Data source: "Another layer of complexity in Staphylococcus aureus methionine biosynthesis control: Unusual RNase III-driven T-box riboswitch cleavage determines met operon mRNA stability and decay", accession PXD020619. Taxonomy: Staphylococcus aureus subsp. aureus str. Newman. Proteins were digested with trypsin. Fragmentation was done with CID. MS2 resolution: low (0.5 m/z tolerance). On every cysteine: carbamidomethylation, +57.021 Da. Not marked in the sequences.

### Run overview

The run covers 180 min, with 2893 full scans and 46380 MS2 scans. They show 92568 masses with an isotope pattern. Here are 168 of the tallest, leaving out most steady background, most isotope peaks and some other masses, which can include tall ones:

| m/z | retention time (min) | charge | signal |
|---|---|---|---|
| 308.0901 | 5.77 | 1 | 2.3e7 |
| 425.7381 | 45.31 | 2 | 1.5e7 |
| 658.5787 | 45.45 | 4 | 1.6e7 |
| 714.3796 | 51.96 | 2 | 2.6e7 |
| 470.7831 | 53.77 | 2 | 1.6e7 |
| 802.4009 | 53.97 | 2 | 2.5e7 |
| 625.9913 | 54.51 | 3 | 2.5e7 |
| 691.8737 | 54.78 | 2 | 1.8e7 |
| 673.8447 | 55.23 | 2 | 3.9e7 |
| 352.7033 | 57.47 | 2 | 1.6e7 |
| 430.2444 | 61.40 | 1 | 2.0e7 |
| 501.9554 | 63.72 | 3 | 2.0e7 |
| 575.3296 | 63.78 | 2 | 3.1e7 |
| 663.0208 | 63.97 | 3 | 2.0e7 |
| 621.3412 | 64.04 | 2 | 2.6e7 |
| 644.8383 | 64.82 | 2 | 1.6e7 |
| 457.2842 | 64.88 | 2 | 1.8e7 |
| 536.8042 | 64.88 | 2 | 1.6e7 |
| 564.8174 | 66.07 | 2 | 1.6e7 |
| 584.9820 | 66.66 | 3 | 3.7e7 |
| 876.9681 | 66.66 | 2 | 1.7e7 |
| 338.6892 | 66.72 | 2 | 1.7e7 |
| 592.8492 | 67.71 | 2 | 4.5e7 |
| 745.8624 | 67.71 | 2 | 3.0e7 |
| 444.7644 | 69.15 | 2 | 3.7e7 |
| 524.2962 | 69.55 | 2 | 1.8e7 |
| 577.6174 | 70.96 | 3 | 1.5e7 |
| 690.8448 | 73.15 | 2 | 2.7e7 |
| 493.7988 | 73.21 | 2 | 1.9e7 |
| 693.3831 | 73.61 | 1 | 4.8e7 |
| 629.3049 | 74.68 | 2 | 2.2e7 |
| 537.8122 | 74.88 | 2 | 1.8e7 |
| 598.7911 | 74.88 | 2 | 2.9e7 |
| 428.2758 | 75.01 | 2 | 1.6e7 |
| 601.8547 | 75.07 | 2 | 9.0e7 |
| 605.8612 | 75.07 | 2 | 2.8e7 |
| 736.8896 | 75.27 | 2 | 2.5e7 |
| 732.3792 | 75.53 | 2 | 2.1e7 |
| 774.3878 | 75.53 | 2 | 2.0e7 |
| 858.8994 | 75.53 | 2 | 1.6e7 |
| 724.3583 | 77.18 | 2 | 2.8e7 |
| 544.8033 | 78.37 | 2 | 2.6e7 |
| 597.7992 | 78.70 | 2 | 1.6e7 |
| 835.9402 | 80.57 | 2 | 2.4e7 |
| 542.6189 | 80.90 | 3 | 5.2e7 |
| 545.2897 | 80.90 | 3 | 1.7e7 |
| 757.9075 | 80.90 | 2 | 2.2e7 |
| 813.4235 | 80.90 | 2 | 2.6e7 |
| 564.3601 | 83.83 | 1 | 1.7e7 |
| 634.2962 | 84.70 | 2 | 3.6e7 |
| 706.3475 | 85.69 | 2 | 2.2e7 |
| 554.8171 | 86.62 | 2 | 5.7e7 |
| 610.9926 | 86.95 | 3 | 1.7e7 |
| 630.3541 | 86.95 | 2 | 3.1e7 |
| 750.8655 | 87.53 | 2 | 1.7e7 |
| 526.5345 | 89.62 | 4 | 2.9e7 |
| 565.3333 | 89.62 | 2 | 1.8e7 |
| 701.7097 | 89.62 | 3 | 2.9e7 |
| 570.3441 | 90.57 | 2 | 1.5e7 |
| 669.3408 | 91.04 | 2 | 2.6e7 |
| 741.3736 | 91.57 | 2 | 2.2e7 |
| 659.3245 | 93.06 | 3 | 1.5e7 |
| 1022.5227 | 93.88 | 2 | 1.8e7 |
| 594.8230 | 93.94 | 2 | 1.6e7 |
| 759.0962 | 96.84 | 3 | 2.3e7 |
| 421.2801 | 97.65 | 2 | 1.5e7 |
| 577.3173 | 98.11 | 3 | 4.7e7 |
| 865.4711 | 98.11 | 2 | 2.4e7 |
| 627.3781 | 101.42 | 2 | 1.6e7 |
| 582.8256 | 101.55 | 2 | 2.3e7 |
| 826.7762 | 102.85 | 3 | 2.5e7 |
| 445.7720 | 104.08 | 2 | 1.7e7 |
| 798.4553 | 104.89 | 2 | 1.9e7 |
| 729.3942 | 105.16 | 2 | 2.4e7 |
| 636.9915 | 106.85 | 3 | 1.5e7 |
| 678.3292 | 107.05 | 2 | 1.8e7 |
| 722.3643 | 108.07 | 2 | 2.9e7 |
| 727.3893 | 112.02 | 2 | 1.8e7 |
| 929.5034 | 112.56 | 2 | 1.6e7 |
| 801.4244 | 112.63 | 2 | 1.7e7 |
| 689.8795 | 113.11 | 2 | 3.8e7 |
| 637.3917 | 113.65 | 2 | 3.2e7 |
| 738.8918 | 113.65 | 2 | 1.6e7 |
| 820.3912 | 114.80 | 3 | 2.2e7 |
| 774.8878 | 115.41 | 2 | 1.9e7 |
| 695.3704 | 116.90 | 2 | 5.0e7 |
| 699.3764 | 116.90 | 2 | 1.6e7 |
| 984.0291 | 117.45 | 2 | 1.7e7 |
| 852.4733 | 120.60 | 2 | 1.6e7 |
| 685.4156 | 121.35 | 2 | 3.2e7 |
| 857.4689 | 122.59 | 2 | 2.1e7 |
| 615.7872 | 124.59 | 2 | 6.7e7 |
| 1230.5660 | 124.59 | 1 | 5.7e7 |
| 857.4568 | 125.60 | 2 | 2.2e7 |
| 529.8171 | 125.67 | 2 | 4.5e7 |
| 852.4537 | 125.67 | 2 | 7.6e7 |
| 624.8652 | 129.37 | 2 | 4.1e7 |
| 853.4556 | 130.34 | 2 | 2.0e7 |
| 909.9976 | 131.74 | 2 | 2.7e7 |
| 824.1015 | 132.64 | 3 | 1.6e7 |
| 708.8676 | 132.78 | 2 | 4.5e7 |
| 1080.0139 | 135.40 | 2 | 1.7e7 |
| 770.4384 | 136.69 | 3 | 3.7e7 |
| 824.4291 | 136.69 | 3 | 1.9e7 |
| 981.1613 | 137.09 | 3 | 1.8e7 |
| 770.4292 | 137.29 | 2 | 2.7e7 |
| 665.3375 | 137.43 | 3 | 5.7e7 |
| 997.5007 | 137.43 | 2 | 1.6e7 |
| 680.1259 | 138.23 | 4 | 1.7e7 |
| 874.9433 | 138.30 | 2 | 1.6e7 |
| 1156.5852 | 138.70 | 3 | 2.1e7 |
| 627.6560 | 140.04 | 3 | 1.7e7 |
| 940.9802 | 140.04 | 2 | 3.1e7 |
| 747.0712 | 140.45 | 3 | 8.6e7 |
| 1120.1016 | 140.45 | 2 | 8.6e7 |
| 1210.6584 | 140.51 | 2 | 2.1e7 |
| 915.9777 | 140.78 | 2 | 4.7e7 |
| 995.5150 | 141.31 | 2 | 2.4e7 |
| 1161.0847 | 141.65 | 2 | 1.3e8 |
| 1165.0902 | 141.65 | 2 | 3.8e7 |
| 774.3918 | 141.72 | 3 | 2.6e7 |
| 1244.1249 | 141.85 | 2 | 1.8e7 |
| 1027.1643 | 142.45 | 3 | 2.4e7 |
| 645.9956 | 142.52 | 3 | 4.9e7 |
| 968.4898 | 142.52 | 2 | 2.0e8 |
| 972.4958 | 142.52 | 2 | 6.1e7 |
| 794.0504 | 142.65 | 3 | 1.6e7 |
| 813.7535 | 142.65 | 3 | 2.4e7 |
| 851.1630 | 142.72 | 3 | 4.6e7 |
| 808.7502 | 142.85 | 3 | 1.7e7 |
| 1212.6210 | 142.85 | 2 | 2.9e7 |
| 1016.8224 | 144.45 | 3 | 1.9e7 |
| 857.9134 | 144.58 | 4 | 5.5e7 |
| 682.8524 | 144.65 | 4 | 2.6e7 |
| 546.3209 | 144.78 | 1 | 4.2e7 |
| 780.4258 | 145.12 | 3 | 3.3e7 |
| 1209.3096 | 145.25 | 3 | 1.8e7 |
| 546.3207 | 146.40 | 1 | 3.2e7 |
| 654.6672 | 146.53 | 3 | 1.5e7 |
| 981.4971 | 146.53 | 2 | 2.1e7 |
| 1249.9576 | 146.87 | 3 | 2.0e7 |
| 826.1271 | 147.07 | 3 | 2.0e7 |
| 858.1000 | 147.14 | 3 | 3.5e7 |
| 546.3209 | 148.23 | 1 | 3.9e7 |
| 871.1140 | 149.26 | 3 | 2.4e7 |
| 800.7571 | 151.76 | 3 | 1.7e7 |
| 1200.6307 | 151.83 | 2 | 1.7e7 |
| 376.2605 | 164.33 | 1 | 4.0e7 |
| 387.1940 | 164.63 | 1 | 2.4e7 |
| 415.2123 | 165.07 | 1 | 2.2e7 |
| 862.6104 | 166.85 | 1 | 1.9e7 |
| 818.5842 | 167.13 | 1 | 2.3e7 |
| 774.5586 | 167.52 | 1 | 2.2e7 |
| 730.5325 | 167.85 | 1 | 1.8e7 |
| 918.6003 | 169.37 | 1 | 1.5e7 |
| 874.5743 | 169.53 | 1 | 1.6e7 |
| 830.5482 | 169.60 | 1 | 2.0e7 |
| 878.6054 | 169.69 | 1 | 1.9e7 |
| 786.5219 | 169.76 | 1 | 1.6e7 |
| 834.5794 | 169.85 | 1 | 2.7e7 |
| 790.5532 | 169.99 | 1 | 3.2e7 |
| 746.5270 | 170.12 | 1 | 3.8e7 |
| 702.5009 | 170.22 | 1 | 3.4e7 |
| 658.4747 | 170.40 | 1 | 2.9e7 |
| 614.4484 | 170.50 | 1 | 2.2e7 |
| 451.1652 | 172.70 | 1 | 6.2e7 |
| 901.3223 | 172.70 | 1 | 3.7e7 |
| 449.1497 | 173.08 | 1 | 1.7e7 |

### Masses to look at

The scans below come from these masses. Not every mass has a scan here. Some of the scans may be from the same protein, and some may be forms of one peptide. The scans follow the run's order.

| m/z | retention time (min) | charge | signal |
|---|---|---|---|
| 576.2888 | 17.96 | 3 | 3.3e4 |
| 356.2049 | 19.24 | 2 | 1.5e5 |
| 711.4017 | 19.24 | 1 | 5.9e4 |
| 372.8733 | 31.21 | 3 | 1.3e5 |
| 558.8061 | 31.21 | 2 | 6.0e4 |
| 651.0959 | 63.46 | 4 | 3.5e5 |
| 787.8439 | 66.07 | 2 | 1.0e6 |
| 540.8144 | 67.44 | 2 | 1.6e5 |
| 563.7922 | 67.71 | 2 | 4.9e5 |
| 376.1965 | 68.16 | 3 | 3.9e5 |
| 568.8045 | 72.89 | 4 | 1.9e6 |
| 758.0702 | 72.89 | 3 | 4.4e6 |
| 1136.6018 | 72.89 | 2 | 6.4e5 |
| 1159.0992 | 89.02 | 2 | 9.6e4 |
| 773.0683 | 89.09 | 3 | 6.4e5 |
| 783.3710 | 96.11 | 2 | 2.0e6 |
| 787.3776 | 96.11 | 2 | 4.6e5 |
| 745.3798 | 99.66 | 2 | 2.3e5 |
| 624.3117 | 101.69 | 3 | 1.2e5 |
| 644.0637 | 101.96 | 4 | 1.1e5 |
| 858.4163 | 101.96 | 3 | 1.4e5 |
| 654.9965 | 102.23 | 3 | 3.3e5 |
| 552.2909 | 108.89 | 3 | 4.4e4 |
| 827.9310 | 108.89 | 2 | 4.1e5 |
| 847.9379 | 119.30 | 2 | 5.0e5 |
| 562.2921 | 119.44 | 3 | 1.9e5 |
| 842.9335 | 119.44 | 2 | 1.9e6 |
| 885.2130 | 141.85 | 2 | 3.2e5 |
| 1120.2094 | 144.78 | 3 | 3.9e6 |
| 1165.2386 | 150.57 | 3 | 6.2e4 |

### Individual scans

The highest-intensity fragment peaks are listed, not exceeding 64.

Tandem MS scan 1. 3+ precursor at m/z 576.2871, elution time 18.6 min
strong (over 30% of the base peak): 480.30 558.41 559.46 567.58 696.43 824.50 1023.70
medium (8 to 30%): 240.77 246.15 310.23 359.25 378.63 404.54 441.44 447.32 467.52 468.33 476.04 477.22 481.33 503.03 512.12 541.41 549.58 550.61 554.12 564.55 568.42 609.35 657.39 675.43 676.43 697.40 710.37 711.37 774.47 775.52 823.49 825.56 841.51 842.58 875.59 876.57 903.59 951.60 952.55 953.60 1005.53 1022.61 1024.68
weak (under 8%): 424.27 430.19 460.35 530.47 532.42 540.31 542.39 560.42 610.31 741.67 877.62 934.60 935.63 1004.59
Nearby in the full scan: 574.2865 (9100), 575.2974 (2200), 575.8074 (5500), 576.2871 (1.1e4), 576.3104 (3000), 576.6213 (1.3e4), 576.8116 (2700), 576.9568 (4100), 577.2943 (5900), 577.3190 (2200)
Proposed peptides:
1. RTQSTTVEQSEPHAR (prob. 99%)
Protein: Transcriptional regulatory protein SrrA (srrA, Q9L524)
Peak assignments:
y4++ 240.77
y2 246.15
y4 480.30
y4 isotope 481.33
y5 609.35
y5 isotope 610.31
b6-H2O 657.39
b6 675.43
y6 696.43
y6 isotope 697.40
b13++ 741.67
b7 774.47
b7 isotope 775.52
y7 824.50
y7 isotope 825.56
b8 903.59

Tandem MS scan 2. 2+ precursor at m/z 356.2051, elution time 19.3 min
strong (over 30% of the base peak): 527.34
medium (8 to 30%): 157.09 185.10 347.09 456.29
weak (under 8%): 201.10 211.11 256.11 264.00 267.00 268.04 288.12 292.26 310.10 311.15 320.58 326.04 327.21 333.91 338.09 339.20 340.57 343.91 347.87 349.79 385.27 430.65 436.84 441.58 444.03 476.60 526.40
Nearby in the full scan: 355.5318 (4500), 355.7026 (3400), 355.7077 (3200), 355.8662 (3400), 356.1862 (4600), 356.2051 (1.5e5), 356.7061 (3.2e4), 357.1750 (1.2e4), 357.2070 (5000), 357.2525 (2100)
Proposed peptides:
1. ALAEAAR(+10.01) (prob. 99%)
Protein: Large ribosomal subunit protein uL18 (rplR, A6QJ76)
Peak assignments:
a2 157.09
y1 or b2 185.10
y3-NH3 310.10
y3 327.21
p-H2O++ 347.09
b4 385.27
y4 or b5 456.29
y5 527.34

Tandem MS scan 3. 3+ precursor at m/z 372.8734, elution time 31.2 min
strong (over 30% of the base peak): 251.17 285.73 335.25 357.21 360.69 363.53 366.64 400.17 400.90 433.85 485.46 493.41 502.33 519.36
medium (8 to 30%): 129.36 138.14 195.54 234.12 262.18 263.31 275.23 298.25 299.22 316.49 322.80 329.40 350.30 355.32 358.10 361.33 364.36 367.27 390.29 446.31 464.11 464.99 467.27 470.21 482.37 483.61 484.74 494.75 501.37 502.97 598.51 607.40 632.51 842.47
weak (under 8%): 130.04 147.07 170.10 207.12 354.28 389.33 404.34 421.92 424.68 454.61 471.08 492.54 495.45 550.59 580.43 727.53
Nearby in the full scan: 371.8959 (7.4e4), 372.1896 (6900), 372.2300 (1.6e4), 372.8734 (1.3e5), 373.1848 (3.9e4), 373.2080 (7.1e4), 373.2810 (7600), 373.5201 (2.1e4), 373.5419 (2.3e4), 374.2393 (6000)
Proposed peptides:
1. IHSFIEDKK (prob. 99%)
Protein: a variant or close relative of Probable glycine dehydrogenase (decarboxylating) subunit 1 (gcvPA, P64217)
Peak assignments:
y2++ 138.14
y1 147.07
b2 251.17
y2 275.23
y8+++ 335.25
b6-H2O++ 355.32
p-H2O+++ 367.27
y3 390.29
b7++ 421.92
y7++ 433.85
b4-H2O 467.27
y4-H2O 501.37
y8++ 502.33
y4 519.36
b5-H2O 580.43
b5 598.51
y5 632.51
b6 727.53
b7 842.47

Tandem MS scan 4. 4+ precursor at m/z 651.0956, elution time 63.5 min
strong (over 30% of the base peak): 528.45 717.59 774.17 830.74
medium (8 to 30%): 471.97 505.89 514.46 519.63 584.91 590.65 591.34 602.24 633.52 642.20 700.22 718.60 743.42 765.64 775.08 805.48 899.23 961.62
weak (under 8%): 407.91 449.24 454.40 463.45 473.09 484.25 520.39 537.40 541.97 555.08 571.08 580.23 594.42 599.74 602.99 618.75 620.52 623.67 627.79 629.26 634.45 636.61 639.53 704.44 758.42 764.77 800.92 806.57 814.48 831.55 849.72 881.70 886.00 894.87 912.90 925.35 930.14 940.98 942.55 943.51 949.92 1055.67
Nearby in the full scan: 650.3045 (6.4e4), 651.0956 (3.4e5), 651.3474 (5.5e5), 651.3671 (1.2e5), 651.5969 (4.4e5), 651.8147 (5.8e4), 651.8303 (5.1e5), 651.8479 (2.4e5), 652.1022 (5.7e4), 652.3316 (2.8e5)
Proposed peptides:
1. SNKHIYAQIIDDNKGVTLAQASSK (prob. 99%)
Protein: Large ribosomal subunit protein uL18 (rplR, A6QJ76)
Peak assignments:
b4-H2O 449.24
b8++ 471.97
b9++ 528.45
b10++ 584.91
y6 591.34
y12++ 602.24
b17+++ or b11-H2O++ 633.52
b12++ 700.22
y7 704.44
y14++ 717.59
b6 743.42
y15++ 774.17
y8 805.48
y8 isotope 806.57
b7 814.48
y16++ 830.74
b16++ 899.23
y18++ 930.14
b8 942.55
y10-H2O 943.51
y10 961.62
b9 1055.67

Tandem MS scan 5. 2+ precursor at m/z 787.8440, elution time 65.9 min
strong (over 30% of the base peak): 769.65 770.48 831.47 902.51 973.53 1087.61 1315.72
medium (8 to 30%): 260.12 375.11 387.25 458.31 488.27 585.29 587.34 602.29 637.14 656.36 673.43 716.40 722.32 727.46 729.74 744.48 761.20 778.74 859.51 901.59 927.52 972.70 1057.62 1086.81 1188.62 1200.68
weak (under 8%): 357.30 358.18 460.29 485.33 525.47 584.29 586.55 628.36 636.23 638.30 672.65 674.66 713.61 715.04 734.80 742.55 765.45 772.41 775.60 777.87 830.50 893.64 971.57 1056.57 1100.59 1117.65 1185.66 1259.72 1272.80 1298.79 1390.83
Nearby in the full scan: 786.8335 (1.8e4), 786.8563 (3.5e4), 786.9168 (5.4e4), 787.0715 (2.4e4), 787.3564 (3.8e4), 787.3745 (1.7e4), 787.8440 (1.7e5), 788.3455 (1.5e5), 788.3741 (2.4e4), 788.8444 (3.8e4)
Proposed peptides:
1. MQDLNAADEEAAMR(+10.01) (prob. 99%)
Protein: Large ribosomal subunit protein uL11 (rplK, P0A0F1)
Peak assignments:
b2 260.12
b3-H2O 357.30
b3-NH3 358.18
b3 375.11
y3 387.25
y4 458.31
a4 460.29
b4 488.27
b5-H2O 584.29
b5-NH3 585.29
y5 587.34
b5 602.29
b6-NH3 656.36
b6 673.43
y6 716.40
y13++ 722.32
b7-NH3 727.46
b7 744.48
p-H2O++ 778.74
y7 831.47
b8 859.51
y8 902.51
b9-NH3 971.57
y9 973.53
y10 1087.61
b10-NH3 1100.59
b10 1117.65
b11 1188.62
y11 1200.68
b12 1259.72
y12-NH3 1298.79
y12 1315.72

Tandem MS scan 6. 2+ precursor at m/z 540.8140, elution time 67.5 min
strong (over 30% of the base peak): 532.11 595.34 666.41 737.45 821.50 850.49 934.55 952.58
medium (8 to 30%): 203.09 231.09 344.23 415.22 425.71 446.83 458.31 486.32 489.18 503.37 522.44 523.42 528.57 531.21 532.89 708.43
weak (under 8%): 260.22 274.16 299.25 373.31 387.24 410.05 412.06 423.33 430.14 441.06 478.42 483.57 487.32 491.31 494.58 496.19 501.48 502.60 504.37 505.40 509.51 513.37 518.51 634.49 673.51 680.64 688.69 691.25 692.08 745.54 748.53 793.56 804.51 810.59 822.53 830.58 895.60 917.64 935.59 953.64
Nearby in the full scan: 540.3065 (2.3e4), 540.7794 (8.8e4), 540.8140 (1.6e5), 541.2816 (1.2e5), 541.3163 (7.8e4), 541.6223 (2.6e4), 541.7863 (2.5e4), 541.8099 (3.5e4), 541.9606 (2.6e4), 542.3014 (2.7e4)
Proposed peptides:
1. KGFNFNIIK (prob. 99%)
Protein: Uncharacterized protein (NWMN_0576, A0A0H3K7A0)
Peak assignments:
y2 260.22
y3 373.31
p-H2O++ 532.11
y5 634.49
b6 708.43
y6 748.53
b7-NH3 804.51
b7 821.50
b7 isotope 822.53
y7 895.60
b8-NH3 917.64
b8 934.55
y8 952.58
y8 isotope 953.64

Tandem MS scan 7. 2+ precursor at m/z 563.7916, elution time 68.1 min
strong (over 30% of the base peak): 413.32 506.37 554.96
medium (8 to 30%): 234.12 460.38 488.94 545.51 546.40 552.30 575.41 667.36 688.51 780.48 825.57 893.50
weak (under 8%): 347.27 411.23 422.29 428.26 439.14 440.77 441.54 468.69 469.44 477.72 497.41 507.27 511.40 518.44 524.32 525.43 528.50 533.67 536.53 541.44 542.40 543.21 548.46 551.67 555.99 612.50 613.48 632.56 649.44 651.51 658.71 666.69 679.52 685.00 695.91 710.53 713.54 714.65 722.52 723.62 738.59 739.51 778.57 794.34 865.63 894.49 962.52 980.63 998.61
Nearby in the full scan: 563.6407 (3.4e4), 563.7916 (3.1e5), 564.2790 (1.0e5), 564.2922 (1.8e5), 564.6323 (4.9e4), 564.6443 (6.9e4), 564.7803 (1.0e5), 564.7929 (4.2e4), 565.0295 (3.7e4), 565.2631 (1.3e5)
Proposed peptides:
1. DGEHLDLLSK (prob. 99%)
Protein: Mannitol-specific phosphotransferase enzyme IIA component (mtlF, P0A0D7)
Peak assignments:
y2 234.12
y3 347.27
a4 411.23
y7++ 413.32
b4 439.14
y4 460.38
y9++ 506.37
a5 524.32
b5 552.30
p-H2O++ 554.96
y5 575.41
b6 667.36
y6 688.51
b7 780.48
y7 825.57
b8 893.50
b8 isotope 894.49
b9-H2O 962.52
b9 980.63

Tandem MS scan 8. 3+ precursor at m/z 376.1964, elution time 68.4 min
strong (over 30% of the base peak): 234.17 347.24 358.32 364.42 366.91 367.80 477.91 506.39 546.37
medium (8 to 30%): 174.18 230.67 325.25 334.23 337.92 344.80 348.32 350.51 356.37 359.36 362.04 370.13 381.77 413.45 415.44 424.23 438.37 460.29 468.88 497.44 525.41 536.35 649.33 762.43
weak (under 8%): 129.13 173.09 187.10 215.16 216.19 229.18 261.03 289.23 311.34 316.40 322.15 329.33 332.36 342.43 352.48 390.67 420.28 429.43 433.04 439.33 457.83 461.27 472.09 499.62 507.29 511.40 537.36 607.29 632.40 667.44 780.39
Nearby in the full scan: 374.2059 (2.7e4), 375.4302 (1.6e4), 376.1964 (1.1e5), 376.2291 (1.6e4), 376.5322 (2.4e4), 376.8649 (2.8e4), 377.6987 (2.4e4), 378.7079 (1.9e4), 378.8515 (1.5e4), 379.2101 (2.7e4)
Same neutral mass as scan 7, in a different charge state and at about the same time. Shared peaks include scan 7's b6, b7, y2, y3, y4, y7++ and y9++.
Proposed peptides:
1. DGEHLDLLSK (prob. 99%)
Protein: Mannitol-specific phosphotransferase enzyme IIA component (mtlF, P0A0D7)
Peak assignments:
y1-H2O 129.13
b2 173.09
y3++ 174.18
y2-H2O 216.19
y4++ 230.67
y2 234.17
b6-H2O++ 325.25
b6++ 334.23
y9+++ 337.92
y6++ 344.80
y3 347.24
b7-H2O++ 381.77
b7++ 390.67
y7++ 413.45
b8-H2O++ 438.37
y4 460.29
y4 isotope 461.27
y8-H2O++ 468.88
y8++ 477.91
y9-H2O++ 497.44
y9++ 506.39
b6-H2O 649.33
b6 667.44
b7-H2O 762.43
b7 780.39

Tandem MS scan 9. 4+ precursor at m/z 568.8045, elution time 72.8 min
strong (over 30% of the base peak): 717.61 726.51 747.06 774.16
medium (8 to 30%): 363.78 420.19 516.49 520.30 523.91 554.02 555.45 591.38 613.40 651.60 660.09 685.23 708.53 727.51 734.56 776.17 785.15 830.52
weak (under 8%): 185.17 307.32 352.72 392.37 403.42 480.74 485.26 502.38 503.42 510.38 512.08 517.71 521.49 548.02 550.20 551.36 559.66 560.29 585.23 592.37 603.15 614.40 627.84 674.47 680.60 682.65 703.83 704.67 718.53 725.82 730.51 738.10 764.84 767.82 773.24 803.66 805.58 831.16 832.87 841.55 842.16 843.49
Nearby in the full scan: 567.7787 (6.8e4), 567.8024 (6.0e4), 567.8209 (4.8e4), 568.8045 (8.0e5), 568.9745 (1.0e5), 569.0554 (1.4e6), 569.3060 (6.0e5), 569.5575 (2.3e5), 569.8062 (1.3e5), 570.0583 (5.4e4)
Compared with scan 4, the neutral mass is about 329.16 Da lighter. The peaks in common include that scan's y6, y8, y14++, y15++ and y16++. Moved by the same mass, divided by the ion's charge: that scan's b7 to 485.26 (b4 here), b8 to 613.40 (b5 here), b9 to 726.51 (b6 here), b9++ to 363.78 (b6++ here), b10++ to 420.19 (b7++ here).
Proposed peptides:
1. HIYAQIIDDNKGVTLAQASSK (prob. 99%)
Protein: Large ribosomal subunit protein uL18 (rplR, A6QJ76)
Peak assignments:
b6++ 363.78
y4 392.37
b7++ 420.19
b4 485.26
y15+++ 516.49
y5 520.30
y5 isotope 521.49
b14+++ 523.91
y6 591.38
b5 613.40
b5 isotope 614.40
y13++ 660.09
b12++ 685.23
b6-H2O or y14-H2O++ 708.53
y14++ 717.61
b6 726.51
b6 isotope 727.51
b13++ 734.56
y15++ 774.16
b14-H2O++ 776.17
b14++ 785.15
y8 805.58
y16++ 830.52
b15++ 841.55

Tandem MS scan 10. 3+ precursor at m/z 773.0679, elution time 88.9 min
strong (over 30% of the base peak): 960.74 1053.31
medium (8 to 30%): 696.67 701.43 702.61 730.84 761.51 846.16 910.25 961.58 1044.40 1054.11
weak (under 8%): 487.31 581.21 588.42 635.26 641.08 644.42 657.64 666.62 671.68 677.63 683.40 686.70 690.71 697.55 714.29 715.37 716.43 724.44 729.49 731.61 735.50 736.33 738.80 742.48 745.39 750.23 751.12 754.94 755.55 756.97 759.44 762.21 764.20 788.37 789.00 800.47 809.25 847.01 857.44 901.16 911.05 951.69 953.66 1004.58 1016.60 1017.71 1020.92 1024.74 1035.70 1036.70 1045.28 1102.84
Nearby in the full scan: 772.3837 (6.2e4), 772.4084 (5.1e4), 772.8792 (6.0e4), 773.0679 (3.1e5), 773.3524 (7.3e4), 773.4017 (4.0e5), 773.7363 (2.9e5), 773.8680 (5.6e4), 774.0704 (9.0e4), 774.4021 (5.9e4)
Proposed peptides:
1. LVGQTQDDEGNRGFVLTLQAR (prob. 99%)
Protein: Probable glycine dehydrogenase (decarboxylating) subunit 1 (gcvPA, P64217)
Peak assignments:
y5 588.42
y12++ 666.62
y6 701.43
y19+++ 702.61
y13++ 730.84
b14++ 759.44
y14++ 788.37
y7 800.47
y15++ 846.16
b8 857.44
y16++ 910.25
y17++ 960.74
y9 1004.58
y18++ 1024.74
y19-H2O++ or y19-NH3++ 1044.40
y19++ 1053.31
y20++ 1102.84

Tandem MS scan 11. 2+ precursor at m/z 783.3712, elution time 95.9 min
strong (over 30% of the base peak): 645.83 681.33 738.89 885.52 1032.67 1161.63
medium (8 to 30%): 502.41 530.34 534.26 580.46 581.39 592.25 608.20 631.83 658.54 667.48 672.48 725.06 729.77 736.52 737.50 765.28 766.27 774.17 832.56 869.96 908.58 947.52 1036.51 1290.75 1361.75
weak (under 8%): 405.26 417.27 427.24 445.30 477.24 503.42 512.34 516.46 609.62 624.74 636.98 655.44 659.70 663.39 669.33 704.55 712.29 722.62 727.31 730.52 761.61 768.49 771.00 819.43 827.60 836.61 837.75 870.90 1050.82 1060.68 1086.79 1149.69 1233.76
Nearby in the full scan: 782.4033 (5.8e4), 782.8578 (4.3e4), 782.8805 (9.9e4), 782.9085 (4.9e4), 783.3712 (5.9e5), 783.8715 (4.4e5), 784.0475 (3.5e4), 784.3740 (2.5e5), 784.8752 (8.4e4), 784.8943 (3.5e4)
Proposed peptides:
1. SAEEIKQVFEEADA (prob. 99%)
Protein: Mannitol-specific phosphotransferase enzyme IIA component (mtlF, P0A0D7)
Peak assignments:
y4 405.26
b4 417.27
a5 502.41
b5-H2O 512.34
b5 530.34
y5 534.26
b10++ 581.39
b11++ 645.83
b6 658.54
b6 isotope 659.70
y6-H2O 663.39
y6 681.33
y12++ 704.55
b13++ 738.89
b7-H2O 768.49
b8 885.52
y8 908.58
b9 1032.67
y9 1036.51
y10 1149.69
b10 1161.63
b11 1290.75
b12 1361.75

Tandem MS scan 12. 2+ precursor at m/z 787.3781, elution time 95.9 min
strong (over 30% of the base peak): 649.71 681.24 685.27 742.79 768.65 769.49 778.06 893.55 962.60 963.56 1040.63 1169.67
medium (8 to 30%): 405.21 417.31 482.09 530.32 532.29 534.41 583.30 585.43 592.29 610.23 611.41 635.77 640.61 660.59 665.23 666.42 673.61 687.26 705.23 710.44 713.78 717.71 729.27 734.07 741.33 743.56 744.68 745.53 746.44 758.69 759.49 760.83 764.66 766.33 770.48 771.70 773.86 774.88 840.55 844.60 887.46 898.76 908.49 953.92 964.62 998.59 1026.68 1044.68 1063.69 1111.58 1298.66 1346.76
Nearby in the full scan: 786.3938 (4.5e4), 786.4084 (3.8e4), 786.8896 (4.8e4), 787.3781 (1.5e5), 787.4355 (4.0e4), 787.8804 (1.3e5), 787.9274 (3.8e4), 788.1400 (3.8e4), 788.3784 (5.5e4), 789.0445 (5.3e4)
Relative to scan 11, this peptide measures about 8.01 Da heavier. The peaks in common include that scan's b4, b5, y4, y5, y6 and y8. Shifted by that mass: that scan's b6 to 666.42, b8 to 893.55, b9 to 1040.63, b10 to 1169.67, b11 to 1298.66.
Proposed peptides:
1. SAEEIK(+8.01)QVFEEADA (prob. 99%)
Protein: Mannitol-specific phosphotransferase enzyme IIA component (mtlF, P0A0D7)
Peak assignments:
y4 405.21
b4 417.31
b5 530.32
y5 534.41
b6 666.42
y6 681.24
p-H2O++ 778.06
b8 893.55
y8 908.49
b9 1040.63
y9 1044.68
b10 1169.67
b11 1298.66

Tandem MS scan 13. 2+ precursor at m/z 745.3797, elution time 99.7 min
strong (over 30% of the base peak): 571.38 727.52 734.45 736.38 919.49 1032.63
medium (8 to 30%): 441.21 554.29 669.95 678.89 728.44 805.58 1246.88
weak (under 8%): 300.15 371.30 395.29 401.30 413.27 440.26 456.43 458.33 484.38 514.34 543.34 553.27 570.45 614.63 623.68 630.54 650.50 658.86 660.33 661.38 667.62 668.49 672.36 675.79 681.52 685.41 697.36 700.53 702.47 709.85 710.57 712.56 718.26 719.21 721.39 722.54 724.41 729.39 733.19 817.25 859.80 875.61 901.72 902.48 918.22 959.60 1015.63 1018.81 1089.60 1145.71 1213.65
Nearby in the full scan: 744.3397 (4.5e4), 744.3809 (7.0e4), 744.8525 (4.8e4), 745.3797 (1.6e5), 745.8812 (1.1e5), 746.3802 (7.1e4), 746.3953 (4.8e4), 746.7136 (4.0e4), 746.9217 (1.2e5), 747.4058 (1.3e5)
Proposed peptides:
1. QDTILNAYGLTR(+10.01)D (prob. 99%)
Protein: Endoribonuclease YbeY (ybeY, A6QHB3)
Peak assignments:
y2 300.15
y3 401.30
b4-H2O 440.26
b4-NH3 441.21
b4 458.33
y4 514.34
a5 543.34
b5-NH3 or y5-NH3 554.29
y5 or b5 571.38
b6-NH3 668.49
b12-H2O++ 669.95
b12++ 678.89
y12++ 681.52
b6 685.41
y6 734.45
p-H2O++ 736.38
y7 805.58
y8 919.49
b9-NH3 959.60
y9-NH3 1015.63
y9 1032.63
b10 1089.60
y10 1145.71
y11 1246.88

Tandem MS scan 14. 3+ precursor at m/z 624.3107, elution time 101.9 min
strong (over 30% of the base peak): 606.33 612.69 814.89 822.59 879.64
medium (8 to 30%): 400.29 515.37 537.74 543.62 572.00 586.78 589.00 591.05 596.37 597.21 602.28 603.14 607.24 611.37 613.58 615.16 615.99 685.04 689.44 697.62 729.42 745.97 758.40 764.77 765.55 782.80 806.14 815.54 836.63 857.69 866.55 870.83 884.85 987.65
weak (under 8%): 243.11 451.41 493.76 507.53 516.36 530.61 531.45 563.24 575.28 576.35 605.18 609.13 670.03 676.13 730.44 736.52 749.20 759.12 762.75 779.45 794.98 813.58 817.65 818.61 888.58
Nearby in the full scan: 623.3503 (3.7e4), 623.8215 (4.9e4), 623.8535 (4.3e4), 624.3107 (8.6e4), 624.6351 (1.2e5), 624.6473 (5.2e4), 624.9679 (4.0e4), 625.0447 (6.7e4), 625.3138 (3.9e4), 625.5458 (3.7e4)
Proposed peptides:
1. LEIM(+15.99)NHM(+15.99)LQTIDQPR (prob. 98%)
Protein: Polyribonucleotide nucleotidyltransferase (pnp, A6QGH3)
Peak assignments:
b2 243.11
y3 400.29
y4 515.37
y4 isotope 516.36
b9++ 572.00
y14+++ 586.78
y5-NH3 611.37
y11++ 685.04
y6 729.42
y6 isotope 730.44
y12++ 758.40
y13++ 814.89
y14++ 879.64

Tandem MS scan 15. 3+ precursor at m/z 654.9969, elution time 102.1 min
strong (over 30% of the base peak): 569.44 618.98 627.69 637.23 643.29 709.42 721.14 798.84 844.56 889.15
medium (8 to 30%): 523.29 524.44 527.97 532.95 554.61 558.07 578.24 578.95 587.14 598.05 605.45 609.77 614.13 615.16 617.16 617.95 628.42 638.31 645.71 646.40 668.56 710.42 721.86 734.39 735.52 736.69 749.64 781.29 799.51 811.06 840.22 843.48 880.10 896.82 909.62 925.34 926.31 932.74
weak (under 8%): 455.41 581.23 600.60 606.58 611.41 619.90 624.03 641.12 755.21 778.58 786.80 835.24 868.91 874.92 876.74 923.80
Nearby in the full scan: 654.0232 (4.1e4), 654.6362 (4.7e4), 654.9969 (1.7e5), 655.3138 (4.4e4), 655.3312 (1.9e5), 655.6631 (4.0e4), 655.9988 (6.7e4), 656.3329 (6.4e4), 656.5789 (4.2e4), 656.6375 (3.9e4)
Proposed peptides:
1. VSSEAAHMIQTVWGVGYK (prob. 99%)
Protein: Transcriptional regulatory protein SrrA (srrA, Q9L524)
Peak assignments:
y5 523.29
b10++ 527.97
b11-H2O++ 569.44
b11++ 578.24
b12-H2O++ 618.98
b12++ 627.69
y6 709.42
y6 isotope 710.42
b13++ 721.14
b14++ 749.64
y14++ 781.29
b15++ 798.84
y16++ 889.15
y8 909.62
y17++ 932.74

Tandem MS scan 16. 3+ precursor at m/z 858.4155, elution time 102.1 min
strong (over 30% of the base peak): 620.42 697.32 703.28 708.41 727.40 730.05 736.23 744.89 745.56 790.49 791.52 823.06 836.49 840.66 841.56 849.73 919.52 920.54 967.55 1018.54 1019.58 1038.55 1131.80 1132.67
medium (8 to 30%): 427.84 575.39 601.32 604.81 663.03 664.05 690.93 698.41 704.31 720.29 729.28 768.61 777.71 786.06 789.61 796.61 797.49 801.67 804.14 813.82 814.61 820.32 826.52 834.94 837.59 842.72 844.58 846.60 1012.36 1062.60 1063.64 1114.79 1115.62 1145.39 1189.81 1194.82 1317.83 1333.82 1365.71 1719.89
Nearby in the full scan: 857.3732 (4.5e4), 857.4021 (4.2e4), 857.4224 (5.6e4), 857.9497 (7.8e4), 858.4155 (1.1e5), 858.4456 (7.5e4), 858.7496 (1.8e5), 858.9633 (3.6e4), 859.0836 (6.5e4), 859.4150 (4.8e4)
Proposed peptides:
1. DREQVVSTFMGN(+0.98)GLAIPHGTDEAK (prob. 85%)
2. something unlisted (prob. 15%)
Protein: Mannitol-specific phosphotransferase enzyme IIA component (mtlF, P0A0D7)
Peak assignments:
y8++ 427.84
y12++ 604.81
y6 620.42
y14++ 690.93
b6 727.40
b14++ 768.61
b7-NH3 797.49
b15++ 804.14
y23+++ 820.32
y9 967.55
y10 1038.55
b9 1062.60
b12 1365.71
b16 1719.89

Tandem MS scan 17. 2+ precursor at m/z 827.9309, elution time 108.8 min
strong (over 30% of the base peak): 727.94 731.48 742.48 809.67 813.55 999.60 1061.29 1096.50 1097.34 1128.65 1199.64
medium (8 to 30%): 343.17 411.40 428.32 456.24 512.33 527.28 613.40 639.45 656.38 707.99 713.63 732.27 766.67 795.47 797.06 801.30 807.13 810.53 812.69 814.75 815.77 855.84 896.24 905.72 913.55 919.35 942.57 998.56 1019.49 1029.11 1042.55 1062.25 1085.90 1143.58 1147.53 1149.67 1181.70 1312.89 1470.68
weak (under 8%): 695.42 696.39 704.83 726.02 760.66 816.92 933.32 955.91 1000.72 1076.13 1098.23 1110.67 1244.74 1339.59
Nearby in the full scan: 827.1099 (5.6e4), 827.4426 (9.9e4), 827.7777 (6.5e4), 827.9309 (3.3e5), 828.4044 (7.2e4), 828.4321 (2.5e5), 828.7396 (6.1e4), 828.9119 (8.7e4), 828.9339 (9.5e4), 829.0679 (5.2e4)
Proposed peptides:
1. DLNIAEGEAETTLLR(+10.01) (prob. 99%)
Protein: Probable glycine dehydrogenase (decarboxylating) subunit 1 (gcvPA, P64217)
Peak assignments:
b3 343.17
y3 411.40
a4 428.32
b4 456.24
y4 512.33
b5 527.28
y5 613.40
b6-NH3 639.45
b6 656.38
b7-H2O 695.42
b7-NH3 696.39
y13-H2O++ 704.83
y6 742.48
y7-H2O 795.47
y7 813.55
y7 isotope 814.75
b9 913.55
y8 942.57
y9 999.60
y9 isotope 1000.72
b10 1042.55
y10-H2O 1110.67
y10 1128.65
b11 1143.58
y11-H2O 1181.70
y11 1199.64
b12 1244.74
y12 1312.89
b13-H2O 1339.59
b14 1470.68

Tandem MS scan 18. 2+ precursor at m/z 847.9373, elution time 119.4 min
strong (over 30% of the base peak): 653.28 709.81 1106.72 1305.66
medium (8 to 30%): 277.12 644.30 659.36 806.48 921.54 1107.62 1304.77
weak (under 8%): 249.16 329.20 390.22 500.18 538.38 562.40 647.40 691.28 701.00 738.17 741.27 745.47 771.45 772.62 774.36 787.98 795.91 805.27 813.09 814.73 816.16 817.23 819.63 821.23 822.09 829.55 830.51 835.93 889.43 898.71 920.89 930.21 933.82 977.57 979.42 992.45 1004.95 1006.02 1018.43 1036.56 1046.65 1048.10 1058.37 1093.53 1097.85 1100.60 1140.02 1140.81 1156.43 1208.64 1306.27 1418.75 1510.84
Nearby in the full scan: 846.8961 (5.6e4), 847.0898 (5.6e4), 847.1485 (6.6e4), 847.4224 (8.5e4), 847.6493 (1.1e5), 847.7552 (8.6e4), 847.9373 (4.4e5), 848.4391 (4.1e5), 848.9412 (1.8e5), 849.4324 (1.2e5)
Proposed peptides:
1. YIIPDTADFPYTIR(+10.01) (prob. 99%)
Protein: Polyribonucleotide nucleotidyltransferase (pnp, A6QGH3)
Peak assignments:
a2 249.16
b2 277.12
b3 390.22
y4 562.40
y11-H2O++ 644.30
y11++ 653.28
y5 659.36
y12-H2O++ 701.00
y12++ 709.81
b7 774.36
y6 806.48
b8 889.43
y7 921.54
y8 992.45
b9-H2O 1018.43
b9 1036.56
y9 1093.53
y11 1305.66
y12 1418.75
b13 1510.84

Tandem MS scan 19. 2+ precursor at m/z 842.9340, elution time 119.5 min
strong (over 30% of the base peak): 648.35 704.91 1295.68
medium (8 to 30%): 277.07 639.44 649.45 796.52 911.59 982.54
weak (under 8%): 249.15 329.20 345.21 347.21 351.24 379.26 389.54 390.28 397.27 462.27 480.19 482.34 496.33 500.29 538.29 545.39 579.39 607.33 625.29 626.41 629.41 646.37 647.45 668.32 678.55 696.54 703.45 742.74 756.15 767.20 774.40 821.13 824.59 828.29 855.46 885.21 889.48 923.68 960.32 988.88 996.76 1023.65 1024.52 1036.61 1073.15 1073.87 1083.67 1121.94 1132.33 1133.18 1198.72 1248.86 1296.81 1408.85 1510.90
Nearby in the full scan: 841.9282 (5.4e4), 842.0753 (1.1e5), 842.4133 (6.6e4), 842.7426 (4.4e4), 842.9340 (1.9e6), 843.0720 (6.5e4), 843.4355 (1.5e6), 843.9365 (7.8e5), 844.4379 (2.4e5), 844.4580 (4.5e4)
Relative to scan 18, this peptide measures about 10.01 Da lighter. Recurring here: scan 18's b2, b3, b7, b8 and b9. Shifted by that mass: scan 18's y5 to 649.45, y6 to 796.52, y7 to 911.59, y8 to 982.54, y9 to 1083.67.
Proposed peptides:
1. YIIPDTADFPYTIR (prob. 99%)
Protein: Polyribonucleotide nucleotidyltransferase (pnp, A6QGH3)
Peak assignments:
a2 249.15
b2 277.07
b3 390.28
y11-H2O++ 639.44
y11++ 648.35
y5 649.45
b6 703.45
y12++ 704.91
b7 774.40
y6 796.52
b8 889.48
y7 911.59
y8 982.54
b9 1036.61
y9 1083.67
y10 1198.72
y11 1295.68
y12 1408.85

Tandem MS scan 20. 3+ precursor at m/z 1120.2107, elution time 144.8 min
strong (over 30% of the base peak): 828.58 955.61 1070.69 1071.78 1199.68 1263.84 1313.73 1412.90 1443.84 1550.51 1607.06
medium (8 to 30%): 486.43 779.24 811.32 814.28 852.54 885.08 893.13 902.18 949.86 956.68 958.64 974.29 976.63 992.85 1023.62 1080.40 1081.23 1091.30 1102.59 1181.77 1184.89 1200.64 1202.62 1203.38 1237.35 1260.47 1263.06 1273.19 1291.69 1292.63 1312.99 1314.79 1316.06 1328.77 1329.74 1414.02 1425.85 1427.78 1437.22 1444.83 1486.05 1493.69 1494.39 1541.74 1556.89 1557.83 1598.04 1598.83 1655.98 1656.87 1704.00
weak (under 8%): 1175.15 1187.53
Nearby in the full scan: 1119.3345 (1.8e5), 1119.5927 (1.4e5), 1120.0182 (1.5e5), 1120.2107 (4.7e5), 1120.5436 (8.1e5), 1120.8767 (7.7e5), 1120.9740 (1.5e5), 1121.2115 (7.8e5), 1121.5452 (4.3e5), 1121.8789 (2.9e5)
Proposed peptides:
1. DENLDNLKEEIVNEFIDEEDPENELLIK (prob. 99%)
Protein: Polyribonucleotide nucleotidyltransferase (pnp, A6QGH3)
Peak assignments:
y4 486.43
y13++ 779.24
b14++ 828.58
y14++ 852.54
b15-H2O++ 893.13
b15++ 902.18
y8 955.61
y8 isotope 956.68
b16++ 958.64
y16++ 974.29
y17++ 1023.62
y9 1070.69
y9 isotope 1071.78
y18++ or b18++ 1080.40
y10-H2O 1181.77
y10 1199.68
b20++ 1202.62
y21++ 1273.19
b11 1313.73
b11 isotope 1314.79
y11 1328.77
b12 1412.90
b12 isotope 1414.02
y12-H2O 1425.85
b24++ 1437.22
y12 1443.84
y12 isotope 1444.83
b25++ 1493.69
b26++ 1550.51
y13 1556.89
b27-H2O++ 1598.04
b27++ 1607.06
b14 1655.98
b14 isotope 1656.87
y14 1704.00

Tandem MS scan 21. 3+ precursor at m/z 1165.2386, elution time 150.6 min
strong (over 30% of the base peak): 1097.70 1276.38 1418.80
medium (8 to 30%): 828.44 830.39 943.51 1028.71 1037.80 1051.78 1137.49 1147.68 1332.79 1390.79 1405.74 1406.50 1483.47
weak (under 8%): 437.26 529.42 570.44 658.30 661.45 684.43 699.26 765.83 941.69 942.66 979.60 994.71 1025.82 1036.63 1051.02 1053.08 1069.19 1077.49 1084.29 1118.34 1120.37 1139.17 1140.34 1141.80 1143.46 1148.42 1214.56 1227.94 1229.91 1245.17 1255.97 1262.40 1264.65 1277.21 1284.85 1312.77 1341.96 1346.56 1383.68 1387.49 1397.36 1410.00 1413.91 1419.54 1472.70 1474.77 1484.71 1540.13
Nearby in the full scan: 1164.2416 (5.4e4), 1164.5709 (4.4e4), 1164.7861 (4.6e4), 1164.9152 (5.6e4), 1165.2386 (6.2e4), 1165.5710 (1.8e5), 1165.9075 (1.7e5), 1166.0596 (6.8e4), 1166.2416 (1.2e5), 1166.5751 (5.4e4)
Proposed peptides:
1. (+26.02)-IFELEGDLPLFPGHGPYTTVDDEQLNPFLHG (prob. 40%)
2. something unlisted (prob. 60%)
Protein: Metallo-beta-lactamase superfamily protein (NWMN_1449, A0A0H3KGQ4), if the peptide is right
Peak assignments:
b4 529.42
y5 570.44
b5 658.30
y6 684.43
b7 830.39
b8 943.51
y9-H2O 1036.63
y20++ 1097.70
y23++ 1276.38
y24++ 1332.79
y12 1383.68
b25++ 1405.74
y26++ 1418.80
y27++ 1483.47

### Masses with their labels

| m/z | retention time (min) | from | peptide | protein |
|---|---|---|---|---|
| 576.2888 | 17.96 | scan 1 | RTQSTTVEQSEPHAR | srrA |
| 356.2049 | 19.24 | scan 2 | ALAEAAR(+10.01) | rplR |
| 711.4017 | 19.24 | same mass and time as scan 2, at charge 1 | ALAEAAR(+10.01) | rplR |
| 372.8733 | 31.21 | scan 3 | IHSFIEDKK | a variant or close relative of gcvPA |
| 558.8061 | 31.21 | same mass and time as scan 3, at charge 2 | IHSFIEDKK | a variant or close relative of gcvPA |
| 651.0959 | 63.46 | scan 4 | SNKHIYAQIIDDNKGVTLAQASSK | rplR |
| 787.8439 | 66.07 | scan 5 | MQDLNAADEEAAMR(+10.01) | rplK |
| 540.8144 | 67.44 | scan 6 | KGFNFNIIK | Uncharacterized protein (A0A0H3K7A0) |
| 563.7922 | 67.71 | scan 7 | DGEHLDLLSK | mtlF |
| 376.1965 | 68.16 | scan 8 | DGEHLDLLSK | mtlF |
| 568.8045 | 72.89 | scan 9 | HIYAQIIDDNKGVTLAQASSK | rplR |
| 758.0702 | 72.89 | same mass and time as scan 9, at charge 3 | HIYAQIIDDNKGVTLAQASSK | rplR |
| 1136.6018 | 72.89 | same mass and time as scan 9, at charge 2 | HIYAQIIDDNKGVTLAQASSK | rplR |
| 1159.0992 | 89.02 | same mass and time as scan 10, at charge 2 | LVGQTQDDEGNRGFVLTLQAR | gcvPA |
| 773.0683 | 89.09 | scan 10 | LVGQTQDDEGNRGFVLTLQAR | gcvPA |
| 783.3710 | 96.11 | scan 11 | SAEEIKQVFEEADA | mtlF |
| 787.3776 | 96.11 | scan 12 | SAEEIK(+8.01)QVFEEADA | mtlF |
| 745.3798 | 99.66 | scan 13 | QDTILNAYGLTR(+10.01)D | ybeY |
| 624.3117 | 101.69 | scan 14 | LEIM(+15.99)NHM(+15.99)LQTIDQPR | pnp |
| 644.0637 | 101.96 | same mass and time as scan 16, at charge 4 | DREQVVSTFMGN(+0.98)GLAIPHGTDEAK | mtlF |
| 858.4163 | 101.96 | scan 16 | DREQVVSTFMGN(+0.98)GLAIPHGTDEAK | mtlF |
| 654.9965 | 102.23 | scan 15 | VSSEAAHMIQTVWGVGYK | srrA |
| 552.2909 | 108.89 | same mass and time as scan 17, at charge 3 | DLNIAEGEAETTLLR(+10.01) | gcvPA |
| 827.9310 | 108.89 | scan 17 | DLNIAEGEAETTLLR(+10.01) | gcvPA |
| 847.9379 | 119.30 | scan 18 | YIIPDTADFPYTIR(+10.01) | pnp |
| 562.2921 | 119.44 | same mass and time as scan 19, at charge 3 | YIIPDTADFPYTIR | pnp |
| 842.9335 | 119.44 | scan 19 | YIIPDTADFPYTIR | pnp |
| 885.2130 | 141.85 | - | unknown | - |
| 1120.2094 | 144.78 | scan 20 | DENLDNLKEEIVNEFIDEEDPENELLIK | pnp |
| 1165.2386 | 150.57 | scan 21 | (+26.02)-IFELEGDLPLFPGHGPYTTVDDEQLNPFLHG (only a guess) | Metallo-beta-lactamase superfamily protein (A0A0H3KGQ4), if the peptide is right |

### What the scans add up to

- Scans 1 and 15: 2 peptides of Transcriptional regulatory protein SrrA (srrA, Q9L524). These scans cover residues 119-133 and 213-230 of its 241 residues.
- Scans 2, 4 and 9: 3 peptides of Large ribosomal subunit protein uL18 (rplR, A6QJ76). These scans cover residues 36-59 and 107-113 of its 119 residues.
- Scans 3, 10 and 17: 3 peptides of Probable glycine dehydrogenase (decarboxylating) subunit 1 (gcvPA, P64217) or of its close relatives.
- Scans 7, 8, 11, 12 and 16: 3 peptides of Mannitol-specific phosphotransferase enzyme IIA component (mtlF, P0A0D7). These scans cover residues 46-69, 103-112 and 131-144 of its 144 residues.
- Scans 14, 18, 19 and 20: 3 peptides of Polyribonucleotide nucleotidyltransferase (pnp, A6QGH3). These scans cover residues 268-295, 417-430 and 535-549 of its 698 residues.